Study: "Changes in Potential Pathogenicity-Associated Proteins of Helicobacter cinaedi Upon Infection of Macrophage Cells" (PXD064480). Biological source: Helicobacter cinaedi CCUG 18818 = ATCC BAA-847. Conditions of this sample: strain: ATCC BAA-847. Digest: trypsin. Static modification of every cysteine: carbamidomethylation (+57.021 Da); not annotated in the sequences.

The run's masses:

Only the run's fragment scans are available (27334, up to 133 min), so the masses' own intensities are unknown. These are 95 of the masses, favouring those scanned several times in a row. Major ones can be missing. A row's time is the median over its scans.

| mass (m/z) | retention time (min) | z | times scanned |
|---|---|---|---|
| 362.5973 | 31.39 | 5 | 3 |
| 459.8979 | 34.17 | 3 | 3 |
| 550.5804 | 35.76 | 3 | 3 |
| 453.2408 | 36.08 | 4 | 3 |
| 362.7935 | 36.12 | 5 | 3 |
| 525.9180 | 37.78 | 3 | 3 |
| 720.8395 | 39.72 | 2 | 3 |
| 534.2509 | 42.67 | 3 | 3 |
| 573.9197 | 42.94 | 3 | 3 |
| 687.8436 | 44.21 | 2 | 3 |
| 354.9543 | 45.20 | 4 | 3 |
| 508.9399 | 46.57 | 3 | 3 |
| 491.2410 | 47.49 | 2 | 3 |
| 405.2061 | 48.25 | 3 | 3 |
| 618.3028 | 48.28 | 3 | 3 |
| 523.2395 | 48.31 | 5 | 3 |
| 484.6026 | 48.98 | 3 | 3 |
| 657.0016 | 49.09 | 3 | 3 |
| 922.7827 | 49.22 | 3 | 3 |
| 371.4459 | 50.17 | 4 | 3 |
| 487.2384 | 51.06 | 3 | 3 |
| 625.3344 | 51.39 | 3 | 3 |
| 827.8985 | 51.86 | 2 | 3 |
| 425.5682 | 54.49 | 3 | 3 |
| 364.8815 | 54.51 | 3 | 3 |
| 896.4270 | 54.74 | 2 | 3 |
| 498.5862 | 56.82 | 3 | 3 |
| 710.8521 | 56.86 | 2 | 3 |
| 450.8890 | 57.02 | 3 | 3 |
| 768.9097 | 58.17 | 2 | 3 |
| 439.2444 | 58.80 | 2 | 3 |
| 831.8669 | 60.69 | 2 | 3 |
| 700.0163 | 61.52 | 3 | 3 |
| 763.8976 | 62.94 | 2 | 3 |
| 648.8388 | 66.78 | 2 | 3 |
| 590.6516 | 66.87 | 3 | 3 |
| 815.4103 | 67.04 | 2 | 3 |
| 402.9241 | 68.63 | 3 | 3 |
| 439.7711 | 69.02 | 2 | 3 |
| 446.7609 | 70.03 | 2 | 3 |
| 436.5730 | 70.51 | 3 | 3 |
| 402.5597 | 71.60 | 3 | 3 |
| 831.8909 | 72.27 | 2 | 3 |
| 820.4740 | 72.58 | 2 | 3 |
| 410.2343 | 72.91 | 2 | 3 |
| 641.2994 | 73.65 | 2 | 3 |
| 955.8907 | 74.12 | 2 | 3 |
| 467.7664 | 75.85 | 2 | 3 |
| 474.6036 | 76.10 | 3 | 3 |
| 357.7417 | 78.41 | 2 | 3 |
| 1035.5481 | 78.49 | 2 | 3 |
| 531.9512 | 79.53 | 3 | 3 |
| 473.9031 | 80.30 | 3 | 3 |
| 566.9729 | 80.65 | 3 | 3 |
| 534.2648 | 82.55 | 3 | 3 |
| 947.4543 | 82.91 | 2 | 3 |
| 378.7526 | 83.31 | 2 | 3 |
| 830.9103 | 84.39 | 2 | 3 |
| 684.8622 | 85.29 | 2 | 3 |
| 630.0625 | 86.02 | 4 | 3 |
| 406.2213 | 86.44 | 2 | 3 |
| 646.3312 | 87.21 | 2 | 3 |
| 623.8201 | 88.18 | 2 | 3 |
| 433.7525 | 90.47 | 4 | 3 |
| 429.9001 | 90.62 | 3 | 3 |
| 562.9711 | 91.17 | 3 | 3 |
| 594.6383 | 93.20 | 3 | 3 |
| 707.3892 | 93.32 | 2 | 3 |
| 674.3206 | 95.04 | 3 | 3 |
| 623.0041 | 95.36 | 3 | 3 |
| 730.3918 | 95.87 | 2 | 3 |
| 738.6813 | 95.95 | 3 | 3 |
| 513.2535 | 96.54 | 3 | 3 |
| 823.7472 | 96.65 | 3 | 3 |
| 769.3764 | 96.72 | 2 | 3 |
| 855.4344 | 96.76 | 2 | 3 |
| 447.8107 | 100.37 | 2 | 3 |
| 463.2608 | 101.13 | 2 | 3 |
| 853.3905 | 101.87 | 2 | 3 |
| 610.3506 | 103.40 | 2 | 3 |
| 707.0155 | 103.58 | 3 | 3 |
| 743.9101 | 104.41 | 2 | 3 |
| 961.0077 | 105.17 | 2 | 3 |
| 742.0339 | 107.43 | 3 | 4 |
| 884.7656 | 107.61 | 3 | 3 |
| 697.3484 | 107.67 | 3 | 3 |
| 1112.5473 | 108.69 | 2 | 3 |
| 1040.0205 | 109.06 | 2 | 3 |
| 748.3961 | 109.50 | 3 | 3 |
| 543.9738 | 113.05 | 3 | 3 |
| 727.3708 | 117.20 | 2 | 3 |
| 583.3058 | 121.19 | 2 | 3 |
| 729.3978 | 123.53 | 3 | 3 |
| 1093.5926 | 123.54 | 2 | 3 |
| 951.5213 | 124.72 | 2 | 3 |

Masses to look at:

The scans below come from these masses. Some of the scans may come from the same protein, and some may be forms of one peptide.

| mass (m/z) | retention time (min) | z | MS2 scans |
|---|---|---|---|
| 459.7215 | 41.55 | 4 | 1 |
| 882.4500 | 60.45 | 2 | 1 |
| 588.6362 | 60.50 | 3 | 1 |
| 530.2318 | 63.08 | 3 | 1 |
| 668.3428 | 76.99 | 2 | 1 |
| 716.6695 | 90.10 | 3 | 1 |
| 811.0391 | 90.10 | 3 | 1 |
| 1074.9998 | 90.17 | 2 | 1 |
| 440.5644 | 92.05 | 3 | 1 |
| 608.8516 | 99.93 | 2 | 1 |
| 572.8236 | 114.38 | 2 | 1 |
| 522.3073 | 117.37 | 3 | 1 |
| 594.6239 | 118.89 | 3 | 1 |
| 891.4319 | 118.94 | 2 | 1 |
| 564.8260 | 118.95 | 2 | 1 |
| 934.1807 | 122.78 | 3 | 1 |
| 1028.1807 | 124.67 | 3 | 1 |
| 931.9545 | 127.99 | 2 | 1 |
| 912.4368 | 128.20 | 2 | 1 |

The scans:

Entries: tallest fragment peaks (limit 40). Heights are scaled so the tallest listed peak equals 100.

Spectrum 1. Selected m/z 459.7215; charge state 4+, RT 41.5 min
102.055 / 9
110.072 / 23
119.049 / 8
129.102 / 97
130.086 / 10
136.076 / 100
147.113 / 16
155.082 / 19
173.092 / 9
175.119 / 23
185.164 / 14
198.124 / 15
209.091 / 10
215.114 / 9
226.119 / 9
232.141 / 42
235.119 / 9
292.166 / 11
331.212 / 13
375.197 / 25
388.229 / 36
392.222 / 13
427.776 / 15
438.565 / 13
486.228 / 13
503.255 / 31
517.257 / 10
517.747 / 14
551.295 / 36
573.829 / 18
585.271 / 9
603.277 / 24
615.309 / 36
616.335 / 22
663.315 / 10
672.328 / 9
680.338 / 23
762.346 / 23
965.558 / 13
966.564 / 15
Interpreted peaks: 175.119: y1; 232.141: y2; 331.212: y3; 388.229: y4; 551.295: y5; 680.338: y6; 215.114: y2-NH3; 663.315: y6-NH3; 517.257: y9-H2O(2+); 517.747: y9-NH3(2+); 603.277: b5-H2O; 102.055: a1; 173.092: a2; 292.166: int(YK); 136.076: immonium Y
First choice: EAYKEYQDKEYGVGR selected as M+1
Confidence in the match: near certain
Protein: Uncharacterized protein (HCCG_02190, A0ABN0BDW3)

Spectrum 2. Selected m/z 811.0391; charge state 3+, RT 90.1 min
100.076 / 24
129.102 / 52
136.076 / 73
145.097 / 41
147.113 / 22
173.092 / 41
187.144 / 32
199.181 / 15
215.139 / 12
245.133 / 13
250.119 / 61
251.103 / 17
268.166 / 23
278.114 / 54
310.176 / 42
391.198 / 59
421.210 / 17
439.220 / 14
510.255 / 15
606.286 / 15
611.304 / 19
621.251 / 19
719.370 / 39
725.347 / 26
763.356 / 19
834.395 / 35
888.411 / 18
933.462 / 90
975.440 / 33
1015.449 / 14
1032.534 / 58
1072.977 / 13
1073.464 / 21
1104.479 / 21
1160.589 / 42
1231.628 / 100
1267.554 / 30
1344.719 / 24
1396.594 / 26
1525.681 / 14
Interpreted peaks: 147.113: y1; 310.176: y2; 439.220: y3; 510.255: y4; 611.304: y5; 725.347: y6; 888.411: y7; 975.440: y8; 1104.479: y9; 1267.554: y10; 1396.594: y11; 1015.449: y16(2+); 1072.977: y17(2+); 173.092: b2; 129.102: y1-H2O; 421.210: y3-H2O; 268.166: b3-H2O; 1525.681: b13-NH3; 145.097: a2; 136.076: immonium Y
First choice: ATLDYDNLKEYESYNTAEYK selected as M+1
Confidence in the match: near certain
Protein: Uncharacterized protein (HCCG_02190, A0ABN0BDW3)

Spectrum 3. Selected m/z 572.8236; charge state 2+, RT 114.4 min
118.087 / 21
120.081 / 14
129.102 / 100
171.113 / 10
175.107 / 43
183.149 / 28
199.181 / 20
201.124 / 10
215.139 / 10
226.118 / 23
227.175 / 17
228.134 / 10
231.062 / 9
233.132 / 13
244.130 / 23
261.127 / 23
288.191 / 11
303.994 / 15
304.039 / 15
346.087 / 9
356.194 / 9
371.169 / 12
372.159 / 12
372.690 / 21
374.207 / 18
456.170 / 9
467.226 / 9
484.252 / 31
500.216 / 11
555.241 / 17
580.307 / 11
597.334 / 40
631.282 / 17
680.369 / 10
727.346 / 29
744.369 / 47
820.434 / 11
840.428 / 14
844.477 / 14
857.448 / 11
Interpreted peaks: 118.087: y1; 175.107: y2; 288.191: y3; 228.134: b2; 356.194: b3; 484.252: b4; 597.334: b5; 744.369: b6; 857.448: b7; 467.226: b4-NH3; 580.307: b5-NH3; 680.369: b6-CH4SO; 727.346: b6-NH3; 840.428: b7-NH3; 371.169: int(NQQ); 374.207: int(LM(+15.99)I)
First choice: INQQLM(+15.99)ILGV
Confidence in the match: near certain
Protein: TM2 domain protein (HCBAA847_0132, A0AAI8QFY4)

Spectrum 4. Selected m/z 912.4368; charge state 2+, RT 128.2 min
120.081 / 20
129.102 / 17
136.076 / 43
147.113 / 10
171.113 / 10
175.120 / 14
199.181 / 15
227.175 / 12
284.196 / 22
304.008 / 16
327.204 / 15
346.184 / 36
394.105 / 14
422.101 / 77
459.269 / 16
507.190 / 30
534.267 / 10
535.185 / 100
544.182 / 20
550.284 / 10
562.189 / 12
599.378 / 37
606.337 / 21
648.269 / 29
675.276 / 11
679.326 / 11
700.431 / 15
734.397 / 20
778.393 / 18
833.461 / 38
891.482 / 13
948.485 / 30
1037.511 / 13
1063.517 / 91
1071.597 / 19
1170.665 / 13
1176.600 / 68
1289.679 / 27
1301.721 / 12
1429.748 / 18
Interpreted peaks: 147.113: y1; 534.267: y4; 1037.511: y9; 129.102: y1-H2O
First choice: (+42.01)-MNDSALIMLTSAWSNK
Confidence in the match: toss-up
Protein: TM2 domain protein (HCBAA847_0132, A0AAI8QFY4), if the peptide is right

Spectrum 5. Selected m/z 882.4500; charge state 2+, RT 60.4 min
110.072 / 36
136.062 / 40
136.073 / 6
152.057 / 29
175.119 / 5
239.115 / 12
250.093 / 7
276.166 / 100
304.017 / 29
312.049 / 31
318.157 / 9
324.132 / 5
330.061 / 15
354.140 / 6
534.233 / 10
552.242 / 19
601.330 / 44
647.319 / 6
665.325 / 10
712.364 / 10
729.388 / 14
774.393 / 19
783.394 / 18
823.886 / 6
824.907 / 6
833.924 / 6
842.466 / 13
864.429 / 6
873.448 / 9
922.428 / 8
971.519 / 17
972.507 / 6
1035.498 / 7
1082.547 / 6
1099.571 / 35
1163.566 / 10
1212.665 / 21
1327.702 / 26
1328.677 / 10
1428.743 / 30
Interpreted peaks: 175.119: y1; 276.166: y2; 601.330: y5; 729.388: y6; 842.466: y7; 971.519: y8; 1099.571: y9; 1212.665: y10; 1327.702: y11; 1428.743: y12; 783.394: y13(2+); 833.924: y14(2+); 552.242: b5; 665.325: b6; 922.428: b8; 1035.498: b9; 1163.566: b10; 712.364: y6-NH3; 1082.547: y9-NH3; 774.393: y13-H2O(2+); 824.907: y14-H2O(2+); 318.157: b3-H2O; 534.233: b5-H2O; 647.319: b6-H2O; 873.448: prec-H2O(2+); 239.115: int(TH); 354.140: int(HTD); 110.072: immonium H
First choice: PTHTDIQEIQPIDTR
Confidence in the match: near certain
Protein: Uncharacterized protein (HCCG_02190, A0ABN0BDW3)

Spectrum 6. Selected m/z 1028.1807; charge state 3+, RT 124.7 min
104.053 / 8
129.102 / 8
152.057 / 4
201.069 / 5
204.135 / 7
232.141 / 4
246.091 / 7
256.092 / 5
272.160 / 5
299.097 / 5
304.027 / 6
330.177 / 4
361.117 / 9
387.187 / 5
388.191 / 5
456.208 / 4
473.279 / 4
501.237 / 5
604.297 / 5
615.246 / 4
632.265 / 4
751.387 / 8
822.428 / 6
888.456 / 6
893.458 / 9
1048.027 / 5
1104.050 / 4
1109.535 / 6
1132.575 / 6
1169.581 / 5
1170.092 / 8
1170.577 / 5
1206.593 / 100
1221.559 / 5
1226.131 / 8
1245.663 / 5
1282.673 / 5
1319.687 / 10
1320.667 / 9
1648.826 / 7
Interpreted peaks: 232.141: y2; 473.279: y4; 751.387: y6; 822.428: y7; 893.458: y8; 1109.535: y10; 1206.593: y11; 1319.687: y12; 1648.826: y15; 1104.050: y20(2+); 1169.581: y21(2+); 1226.131: y22(2+); 1282.673: y23(2+); 246.091: b2; 361.117: b3; 632.265: b6; 615.246: b6-NH3; 272.160: int(SAL); 330.177: int(SNK); 387.187: int(DSAL); 456.208: int(PSEAA); 104.053: immonium M; 1170.092: y21(2+) M+1
First choice: MNDSALIMLTSAWSNKIPSEAAFMLQGR
Confidence in the match: near certain
Protein: TM2 domain protein (HCBAA847_0132, A0AAI8QFY4)

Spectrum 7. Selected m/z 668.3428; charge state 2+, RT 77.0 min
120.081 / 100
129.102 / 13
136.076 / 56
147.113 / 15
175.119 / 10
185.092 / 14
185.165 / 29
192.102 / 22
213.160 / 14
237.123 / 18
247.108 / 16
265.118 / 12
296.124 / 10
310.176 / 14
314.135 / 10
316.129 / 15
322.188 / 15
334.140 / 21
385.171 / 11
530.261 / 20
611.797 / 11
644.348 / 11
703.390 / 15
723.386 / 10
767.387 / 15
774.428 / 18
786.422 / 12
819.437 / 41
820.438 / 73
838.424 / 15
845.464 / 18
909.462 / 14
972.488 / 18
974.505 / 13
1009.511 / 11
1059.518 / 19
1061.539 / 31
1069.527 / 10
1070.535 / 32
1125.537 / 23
Interpreted peaks: 175.119: y1; 767.387: y6; 838.424: y7; 909.462: y8; 1125.537: y10; 611.797: y11(2+); 703.390: y6-CH4SO; 774.428: y7-CH4SO; 845.464: y8-CH4SO; 974.505: y9-CH4SO; 1061.539: y10-CH4SO; 296.124: int(PSE-H2O); 314.135: int(PSE); 385.171: int(PSEA); 120.081: immonium F
First choice: IPSEAAFM(+15.99)LQGR
Confidence in the match: near certain
Protein: TM2 domain protein (HCBAA847_0132, A0AAI8QFY4)

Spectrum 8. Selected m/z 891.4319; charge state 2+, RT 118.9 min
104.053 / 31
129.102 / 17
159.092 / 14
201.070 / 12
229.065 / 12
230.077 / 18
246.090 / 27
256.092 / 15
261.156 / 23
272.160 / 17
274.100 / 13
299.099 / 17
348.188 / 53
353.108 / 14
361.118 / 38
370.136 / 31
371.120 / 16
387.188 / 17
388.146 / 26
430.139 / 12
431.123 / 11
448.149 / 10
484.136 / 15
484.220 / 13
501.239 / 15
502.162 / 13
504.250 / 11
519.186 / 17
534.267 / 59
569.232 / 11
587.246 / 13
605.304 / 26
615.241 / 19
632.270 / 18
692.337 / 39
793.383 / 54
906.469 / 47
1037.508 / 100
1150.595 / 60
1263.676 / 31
Relative to scan 6, the neutral mass is about 1300.67 Da lighter. Recurring here: that scan's b2, b3 and b6.
Interpreted peaks: 261.156: y2; 348.188: y3; 534.267: y4; 605.304: y5; 692.337: y6; 793.383: y7; 906.469: y8; 1037.508: y9; 1150.595: y10; 1263.676: y11; 246.090: b2; 361.118: b3; 448.149: b4; 519.186: b5; 632.270: b6; 129.102: y1-H2O; 229.065: b2-NH3; 430.139: b4-H2O; 431.123: b4-NH3; 502.162: b5-NH3; 615.241: b6-NH3; 230.077: int(ND); 272.160: int(SAL); 387.188: int(DSAL); 388.146: int(NDSA); 104.053: immonium M; 159.092: immonium W
First choice: MNDSALIMLTSAWSNK
Confidence in the match: near certain
Protein: TM2 domain protein (HCBAA847_0132, A0AAI8QFY4)

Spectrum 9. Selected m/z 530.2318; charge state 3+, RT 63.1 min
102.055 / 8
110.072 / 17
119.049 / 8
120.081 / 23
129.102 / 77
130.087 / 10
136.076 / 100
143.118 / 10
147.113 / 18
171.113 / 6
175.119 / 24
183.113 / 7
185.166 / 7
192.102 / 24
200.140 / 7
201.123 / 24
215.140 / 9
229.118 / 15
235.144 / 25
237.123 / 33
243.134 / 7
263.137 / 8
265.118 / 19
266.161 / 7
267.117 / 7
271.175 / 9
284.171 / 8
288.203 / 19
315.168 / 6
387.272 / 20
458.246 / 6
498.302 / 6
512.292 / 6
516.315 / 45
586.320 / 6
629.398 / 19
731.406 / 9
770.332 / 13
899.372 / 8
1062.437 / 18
Interpreted peaks: 147.113: y1; 284.171: y2; 770.332: y5; 899.372: y6; 1062.437: y7; 265.118: b2; 129.102: y1-H2O; 130.087: y1-NH3; 266.161: y2-H2O; 237.123: a2; 102.055: immonium E; 110.072: immonium H; 136.076: immonium Y
First choice: YTYVYEYCYHK
Confidence in the match: near certain
Protein: Uncharacterized protein (HCCG_02190, A0ABN0BDW3)

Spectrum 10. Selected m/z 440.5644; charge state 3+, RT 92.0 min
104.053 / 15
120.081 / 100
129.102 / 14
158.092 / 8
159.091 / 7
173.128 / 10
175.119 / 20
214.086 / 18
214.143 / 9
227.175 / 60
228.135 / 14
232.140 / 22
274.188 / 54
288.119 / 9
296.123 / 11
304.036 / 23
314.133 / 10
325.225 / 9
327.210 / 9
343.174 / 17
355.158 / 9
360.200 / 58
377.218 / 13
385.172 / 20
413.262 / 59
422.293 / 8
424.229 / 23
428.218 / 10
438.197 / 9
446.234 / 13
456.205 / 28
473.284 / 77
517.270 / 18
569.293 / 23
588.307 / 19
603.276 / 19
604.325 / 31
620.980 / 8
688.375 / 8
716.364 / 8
Interpreted peaks: 175.119: y1; 232.140: y2; 360.200: y3; 473.284: y4; 604.325: y5; 569.293: b6; 716.364: b7; 158.092: y1-NH3; 343.174: y3-NH3; 288.119: int(SEA); 296.123: int(PSE-H2O); 314.133: int(PSE); 385.172: int(PSEA); 603.276: int(PSEAAF); 104.053: immonium M; 120.081: immonium F
First choice: IPSEAAFMLQGR
Confidence in the match: near certain
Protein: TM2 domain protein (HCBAA847_0132, A0AAI8QFY4)

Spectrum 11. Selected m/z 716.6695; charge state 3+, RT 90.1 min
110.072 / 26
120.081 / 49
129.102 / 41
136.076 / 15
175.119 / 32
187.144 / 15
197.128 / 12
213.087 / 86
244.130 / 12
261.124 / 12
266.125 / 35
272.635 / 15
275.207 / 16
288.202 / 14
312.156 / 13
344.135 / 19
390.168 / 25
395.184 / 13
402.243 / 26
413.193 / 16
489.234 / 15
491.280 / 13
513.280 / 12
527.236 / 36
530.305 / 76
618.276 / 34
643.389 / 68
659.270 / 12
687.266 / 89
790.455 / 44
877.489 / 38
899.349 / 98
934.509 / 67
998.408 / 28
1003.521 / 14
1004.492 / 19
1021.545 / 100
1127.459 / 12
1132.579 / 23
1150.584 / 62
Interpreted peaks: 175.119: y1; 288.202: y2; 402.243: y3; 530.305: y4; 643.389: y5; 790.455: y6; 877.489: y7; 934.509: y8; 1021.545: y9; 1150.584: y10; 266.125: b2; 413.193: b3; 527.236: b4; 687.266: b5; 344.135: b5(2+); 899.349: b7; 998.408: b8; 1127.459: b9; 513.280: y4-NH3; 1003.521: y9-H2O; 1132.579: y10-H2O; 395.184: b3-H2O; 659.270: a5; 213.087: int(PD); 312.156: int(PDV); 110.072: immonium H; 120.081: immonium F
First choice: HQFNCPDVESGSFIQNLR
Confidence in the match: near certain
Protein: Uncharacterized protein (HCCG_02190, A0ABN0BDW3)

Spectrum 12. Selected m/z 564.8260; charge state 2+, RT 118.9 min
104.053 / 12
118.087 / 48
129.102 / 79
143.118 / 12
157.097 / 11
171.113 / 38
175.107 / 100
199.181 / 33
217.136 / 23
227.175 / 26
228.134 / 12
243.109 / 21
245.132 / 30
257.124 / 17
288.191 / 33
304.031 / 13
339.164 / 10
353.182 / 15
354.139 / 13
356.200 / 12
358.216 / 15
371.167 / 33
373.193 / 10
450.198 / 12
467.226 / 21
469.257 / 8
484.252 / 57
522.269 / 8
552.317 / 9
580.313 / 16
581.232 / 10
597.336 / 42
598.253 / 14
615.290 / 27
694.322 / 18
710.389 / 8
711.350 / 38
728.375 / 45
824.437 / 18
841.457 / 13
Compared with scan 3, this peptide measures about 16.00 Da lighter. Recurring here: scan 3's b2, b4, b5, y1, y2 and y3. Moved by the same mass: scan 3's b6 to 728.375, b7 to 841.457.
Interpreted peaks: 118.087: y1; 175.107: y2; 288.191: y3; 228.134: b2; 484.252: b4; 597.336: b5; 728.375: b6; 841.457: b7; 157.097: y2-H2O; 339.164: b3-NH3; 467.226: b4-NH3; 580.313: b5-NH3; 711.350: b6-NH3; 824.437: b7-NH3; 143.118: int(LG-CO); 171.113: int(LG); 199.181: int(IL-CO); 217.136: int(LM-CO); 227.175: int(IL); 243.109: int(NQ); 245.132: int(LM); 257.124: int(QQ); 358.216: int(LMI); 371.167: int(NQQ); 104.053: immonium M
First choice: INQQLMILGV
Confidence in the match: near certain
Protein: TM2 domain protein (HCBAA847_0132, A0AAI8QFY4)

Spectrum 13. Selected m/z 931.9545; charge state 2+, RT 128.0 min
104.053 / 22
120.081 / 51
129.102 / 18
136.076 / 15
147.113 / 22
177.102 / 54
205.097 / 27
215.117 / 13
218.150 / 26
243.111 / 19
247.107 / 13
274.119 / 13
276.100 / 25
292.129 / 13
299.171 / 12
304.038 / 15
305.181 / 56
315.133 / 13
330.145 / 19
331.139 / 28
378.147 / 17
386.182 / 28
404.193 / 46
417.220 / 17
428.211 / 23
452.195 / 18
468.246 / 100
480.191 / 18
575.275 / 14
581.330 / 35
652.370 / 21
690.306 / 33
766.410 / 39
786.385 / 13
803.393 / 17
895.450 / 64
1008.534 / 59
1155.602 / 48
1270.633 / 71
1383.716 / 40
Interpreted peaks: 147.113: y1; 218.150: y2; 305.181: y3; 468.246: y4; 581.330: y5; 652.370: y6; 766.410: y7; 895.450: y8; 1008.534: y9; 1155.602: y10; 1270.633: y11; 1383.716: y12; 786.385: y14(2+); 205.097: b2; 292.129: b3; 480.191: b5; 129.102: y1-H2O; 274.119: b3-H2O; 331.139: b4-H2O; 177.102: a2; 452.195: a5; 276.100: int(SGM); 299.171: int(NAI); 428.211: int(LENA); 104.053: immonium M; 120.081: immonium F; 136.076: immonium Y
First choice: GFSGMLDFLENAIYSAK
Confidence in the match: near certain
Protein: Uncharacterized protein (HCCG_02190, A0ABN0BDW3)

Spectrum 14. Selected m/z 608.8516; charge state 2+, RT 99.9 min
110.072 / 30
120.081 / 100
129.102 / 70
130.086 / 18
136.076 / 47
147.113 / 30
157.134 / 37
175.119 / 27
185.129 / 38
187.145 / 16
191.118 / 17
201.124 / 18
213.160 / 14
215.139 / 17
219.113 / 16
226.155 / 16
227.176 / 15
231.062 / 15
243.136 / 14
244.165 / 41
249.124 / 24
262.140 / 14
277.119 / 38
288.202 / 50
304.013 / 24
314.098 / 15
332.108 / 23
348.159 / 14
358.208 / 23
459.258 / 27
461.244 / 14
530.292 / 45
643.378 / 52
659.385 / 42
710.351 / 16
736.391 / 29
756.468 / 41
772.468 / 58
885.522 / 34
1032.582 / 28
Interpreted peaks: 147.113: y1; 244.165: y2; 358.208: y3; 459.258: y4; 530.292: y5; 643.378: y6; 756.468: y7; 885.522: y8; 1032.582: y9; 185.129: b2; 461.244: b4; 129.102: y1-H2O; 130.086: y1-NH3; 226.155: y2-H2O; 157.134: a2; 191.118: int(AF-CO); 215.139: int(EL-CO); 219.113: int(AF); 227.176: int(LL); 243.136: int(EL); 249.124: int(FE-CO); 277.119: int(FE); 348.159: int(AFE); 120.081: immonium F
First choice: IAFELLATNPK
Confidence in the match: near certain
Protein: Uncharacterized protein (HCCG_02190, A0ABN0BDW3)

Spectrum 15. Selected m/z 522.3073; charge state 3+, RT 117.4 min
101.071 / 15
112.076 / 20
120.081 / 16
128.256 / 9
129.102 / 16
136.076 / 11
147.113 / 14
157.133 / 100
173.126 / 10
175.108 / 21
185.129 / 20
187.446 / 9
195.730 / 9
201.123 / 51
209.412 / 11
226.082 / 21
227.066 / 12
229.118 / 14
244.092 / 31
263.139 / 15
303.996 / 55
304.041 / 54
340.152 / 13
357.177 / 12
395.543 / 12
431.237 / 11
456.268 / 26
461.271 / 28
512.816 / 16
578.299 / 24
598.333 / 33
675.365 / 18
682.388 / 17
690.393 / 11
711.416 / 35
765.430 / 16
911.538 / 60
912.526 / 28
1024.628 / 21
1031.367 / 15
Interpreted peaks: 147.113: y1; 461.271: y4; 598.333: y5; 711.416: y6; 911.538: y8; 456.268: y8(2+); 1024.628: y9; 512.816: y9(2+); 185.129: b2; 129.102: y1-H2O; 682.388: y12-NH3(2+); 157.133: a2; 357.177: int(LQD); 101.071: immonium Q
First choice: ALQDILSILHSNLK
Confidence in the match: near certain
Protein: Uncharacterized protein (HCCG_02190, A0ABN0BDW3)

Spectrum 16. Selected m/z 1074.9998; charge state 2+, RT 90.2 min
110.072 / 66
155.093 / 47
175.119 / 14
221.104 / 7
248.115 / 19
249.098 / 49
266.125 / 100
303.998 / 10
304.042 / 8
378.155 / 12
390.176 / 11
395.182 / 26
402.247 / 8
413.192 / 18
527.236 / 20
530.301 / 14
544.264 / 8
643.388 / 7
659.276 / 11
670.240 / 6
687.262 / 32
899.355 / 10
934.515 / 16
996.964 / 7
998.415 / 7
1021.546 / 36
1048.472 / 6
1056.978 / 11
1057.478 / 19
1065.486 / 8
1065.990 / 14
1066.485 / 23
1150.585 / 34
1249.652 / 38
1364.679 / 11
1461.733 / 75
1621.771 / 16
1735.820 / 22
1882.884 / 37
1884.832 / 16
Interpreted peaks: 175.119: y1; 402.247: y3; 530.301: y4; 643.388: y5; 934.515: y8; 1021.546: y9; 1150.585: y10; 1249.652: y11; 1364.679: y12; 1461.733: y13; 1621.771: y14; 1735.820: y15; 1882.884: y16; 266.125: b2; 413.192: b3; 527.236: b4; 687.262: b5; 899.355: b7; 998.415: b8; 996.964: y17-H2O(2+); 248.115: b2-H2O; 249.098: b2-NH3; 395.182: b3-H2O; 670.240: b5-NH3; 659.276: a5; 1065.486: prec-H2O(2+); 1065.990: prec-NH3(2+); 390.176: int(QFN); 110.072: immonium H; 1066.485: prec-NH3(2+) M+1
First choice: HQFNCPDVESGSFIQNLR selected as M+1
Confidence in the match: near certain
Protein: Uncharacterized protein (HCCG_02190, A0ABN0BDW3)

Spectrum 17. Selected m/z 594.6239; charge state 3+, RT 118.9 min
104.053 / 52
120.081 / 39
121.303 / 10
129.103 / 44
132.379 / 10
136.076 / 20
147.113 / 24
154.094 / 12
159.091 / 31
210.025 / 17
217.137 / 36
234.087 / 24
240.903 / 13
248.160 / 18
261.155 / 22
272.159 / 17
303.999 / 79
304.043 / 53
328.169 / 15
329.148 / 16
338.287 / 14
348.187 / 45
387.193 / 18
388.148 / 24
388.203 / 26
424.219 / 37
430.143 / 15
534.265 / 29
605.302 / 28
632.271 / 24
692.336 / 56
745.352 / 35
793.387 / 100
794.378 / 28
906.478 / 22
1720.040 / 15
Same neutral mass as scan 8, in a different charge state and at about the same time. Shared peaks include that scan's b6, y2, y3, y4, y5, y6, y7 and y8.
Interpreted peaks: 147.113: y1; 261.155: y2; 348.187: y3; 534.265: y4; 605.302: y5; 692.336: y6; 793.387: y7; 906.478: y8; 632.271: b6; 745.352: b7; 129.103: y1-H2O; 430.143: b4-H2O; 272.159: int(SAL); 388.148: int(NDSA); 104.053: immonium M; 159.091: immonium W
First choice: MNDSALIMLTSAWSNK
Confidence in the match: near certain
Protein: TM2 domain protein (HCBAA847_0132, A0AAI8QFY4)

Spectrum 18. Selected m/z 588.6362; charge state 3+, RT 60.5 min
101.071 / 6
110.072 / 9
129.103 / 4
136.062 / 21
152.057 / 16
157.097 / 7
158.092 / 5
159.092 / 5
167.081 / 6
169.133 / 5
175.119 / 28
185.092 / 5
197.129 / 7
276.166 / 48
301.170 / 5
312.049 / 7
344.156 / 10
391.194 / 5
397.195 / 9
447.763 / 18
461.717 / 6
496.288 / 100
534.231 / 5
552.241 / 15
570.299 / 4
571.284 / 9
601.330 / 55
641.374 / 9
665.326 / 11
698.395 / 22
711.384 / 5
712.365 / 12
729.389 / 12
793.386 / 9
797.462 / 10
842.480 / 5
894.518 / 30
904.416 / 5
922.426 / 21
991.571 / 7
The same neutral mass as scan 5, at another charge and at about the same time. Shared peaks include scan 5's b5, b6, b8, y1, y2, y5, y6 and y7.
Interpreted peaks: 175.119: y1; 276.166: y2; 391.194: y3; 601.330: y5; 301.170: y5(2+); 729.389: y6; 842.480: y7; 552.241: b5; 665.326: b6; 793.386: b7; 397.195: b7(2+); 922.426: b8; 461.717: b8(2+); 158.092: y1-NH3; 711.384: y6-H2O; 712.365: y6-NH3; 534.231: b5-H2O; 904.416: b8-H2O; 101.071: immonium Q; 110.072: immonium H
First choice: PTHTDIQEIQPIDTR
Confidence in the match: near certain
Protein: Uncharacterized protein (HCCG_02190, A0ABN0BDW3)

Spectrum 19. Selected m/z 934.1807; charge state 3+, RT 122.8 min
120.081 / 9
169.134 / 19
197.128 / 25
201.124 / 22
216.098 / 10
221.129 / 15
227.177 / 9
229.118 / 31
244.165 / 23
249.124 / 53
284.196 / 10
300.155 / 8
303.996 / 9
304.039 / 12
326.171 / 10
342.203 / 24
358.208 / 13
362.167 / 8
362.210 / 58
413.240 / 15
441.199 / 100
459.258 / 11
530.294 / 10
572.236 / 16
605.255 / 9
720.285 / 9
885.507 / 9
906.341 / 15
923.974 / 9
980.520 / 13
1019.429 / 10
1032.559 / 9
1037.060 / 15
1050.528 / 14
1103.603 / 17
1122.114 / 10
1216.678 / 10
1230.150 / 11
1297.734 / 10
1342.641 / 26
Interpreted peaks: 244.165: y2; 358.208: y3; 459.258: y4; 530.294: y5; 885.507: y8; 1032.559: y9; 1103.603: y10; 1216.678: y11; 923.974: y17(2+); 980.520: y18(2+); 1037.060: y19(2+); 1122.114: y21(2+); 229.118: b2; 342.203: b3; 221.129: y4-H2O(2+); 201.124: a2; 284.196: int(GIL); 120.081: immonium F
First choice: IDISQGILIASNDDKIAFELLATNPK selected as M+1
Confidence in the match: near certain
Protein: Uncharacterized protein (HCCG_02190, A0ABN0BDW3)

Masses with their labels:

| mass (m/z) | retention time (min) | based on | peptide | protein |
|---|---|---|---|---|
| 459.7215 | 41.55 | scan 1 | EAYKEYQDKEYGVGR selected as M+1 | Uncharacterized protein (A0ABN0BDW3) |
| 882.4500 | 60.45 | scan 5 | PTHTDIQEIQPIDTR | Uncharacterized protein (A0ABN0BDW3) |
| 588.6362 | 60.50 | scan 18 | PTHTDIQEIQPIDTR | Uncharacterized protein (A0ABN0BDW3) |
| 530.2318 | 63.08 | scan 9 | YTYVYEYCYHK | Uncharacterized protein (A0ABN0BDW3) |
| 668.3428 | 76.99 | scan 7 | IPSEAAFM(+15.99)LQGR | TM2 domain protein (A0AAI8QFY4) |
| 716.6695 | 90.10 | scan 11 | HQFNCPDVESGSFIQNLR | Uncharacterized protein (A0ABN0BDW3) |
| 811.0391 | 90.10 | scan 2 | ATLDYDNLKEYESYNTAEYK selected as M+1 | Uncharacterized protein (A0ABN0BDW3) |
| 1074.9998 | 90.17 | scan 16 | HQFNCPDVESGSFIQNLR selected as M+1 | Uncharacterized protein (A0ABN0BDW3) |
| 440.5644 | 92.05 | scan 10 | IPSEAAFMLQGR | TM2 domain protein (A0AAI8QFY4) |
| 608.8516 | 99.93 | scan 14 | IAFELLATNPK | Uncharacterized protein (A0ABN0BDW3) |
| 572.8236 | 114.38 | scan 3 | INQQLM(+15.99)ILGV | TM2 domain protein (A0AAI8QFY4) |
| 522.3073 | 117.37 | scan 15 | ALQDILSILHSNLK | Uncharacterized protein (A0ABN0BDW3) |
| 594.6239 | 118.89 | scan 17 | MNDSALIMLTSAWSNK | TM2 domain protein (A0AAI8QFY4) |
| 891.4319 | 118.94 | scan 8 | MNDSALIMLTSAWSNK | TM2 domain protein (A0AAI8QFY4) |
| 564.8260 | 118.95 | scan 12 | INQQLMILGV | TM2 domain protein (A0AAI8QFY4) |
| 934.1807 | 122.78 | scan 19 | IDISQGILIASNDDKIAFELLATNPK selected as M+1 | Uncharacterized protein (A0ABN0BDW3) |
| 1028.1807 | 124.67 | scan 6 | MNDSALIMLTSAWSNKIPSEAAFMLQGR | TM2 domain protein (A0AAI8QFY4) |
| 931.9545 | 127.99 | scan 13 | GFSGMLDFLENAIYSAK | Uncharacterized protein (A0ABN0BDW3) |
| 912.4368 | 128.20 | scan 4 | (+42.01)-MNDSALIMLTSAWSNK (uncertain) | TM2 domain protein (A0AAI8QFY4), if the peptide is right |

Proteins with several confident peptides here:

- Scans 1, 2, 5, 9, 11, 13, 14, 15, 16, 18 and 19: 9 peptides of Uncharacterized protein (HCCG_02190, A0ABN0BDW3). These scans cover residues 5-19, 254-267, 304-329 and 416-496 of its 671 residues.
- Scans 3, 6, 7, 8, 10, 12 and 17: 4 peptides of TM2 domain protein (HCBAA847_0132, A0AAI8QFY4). These scans cover residues 1-28 and 109-118 of its 118 residues. Scan 4 may belong here too.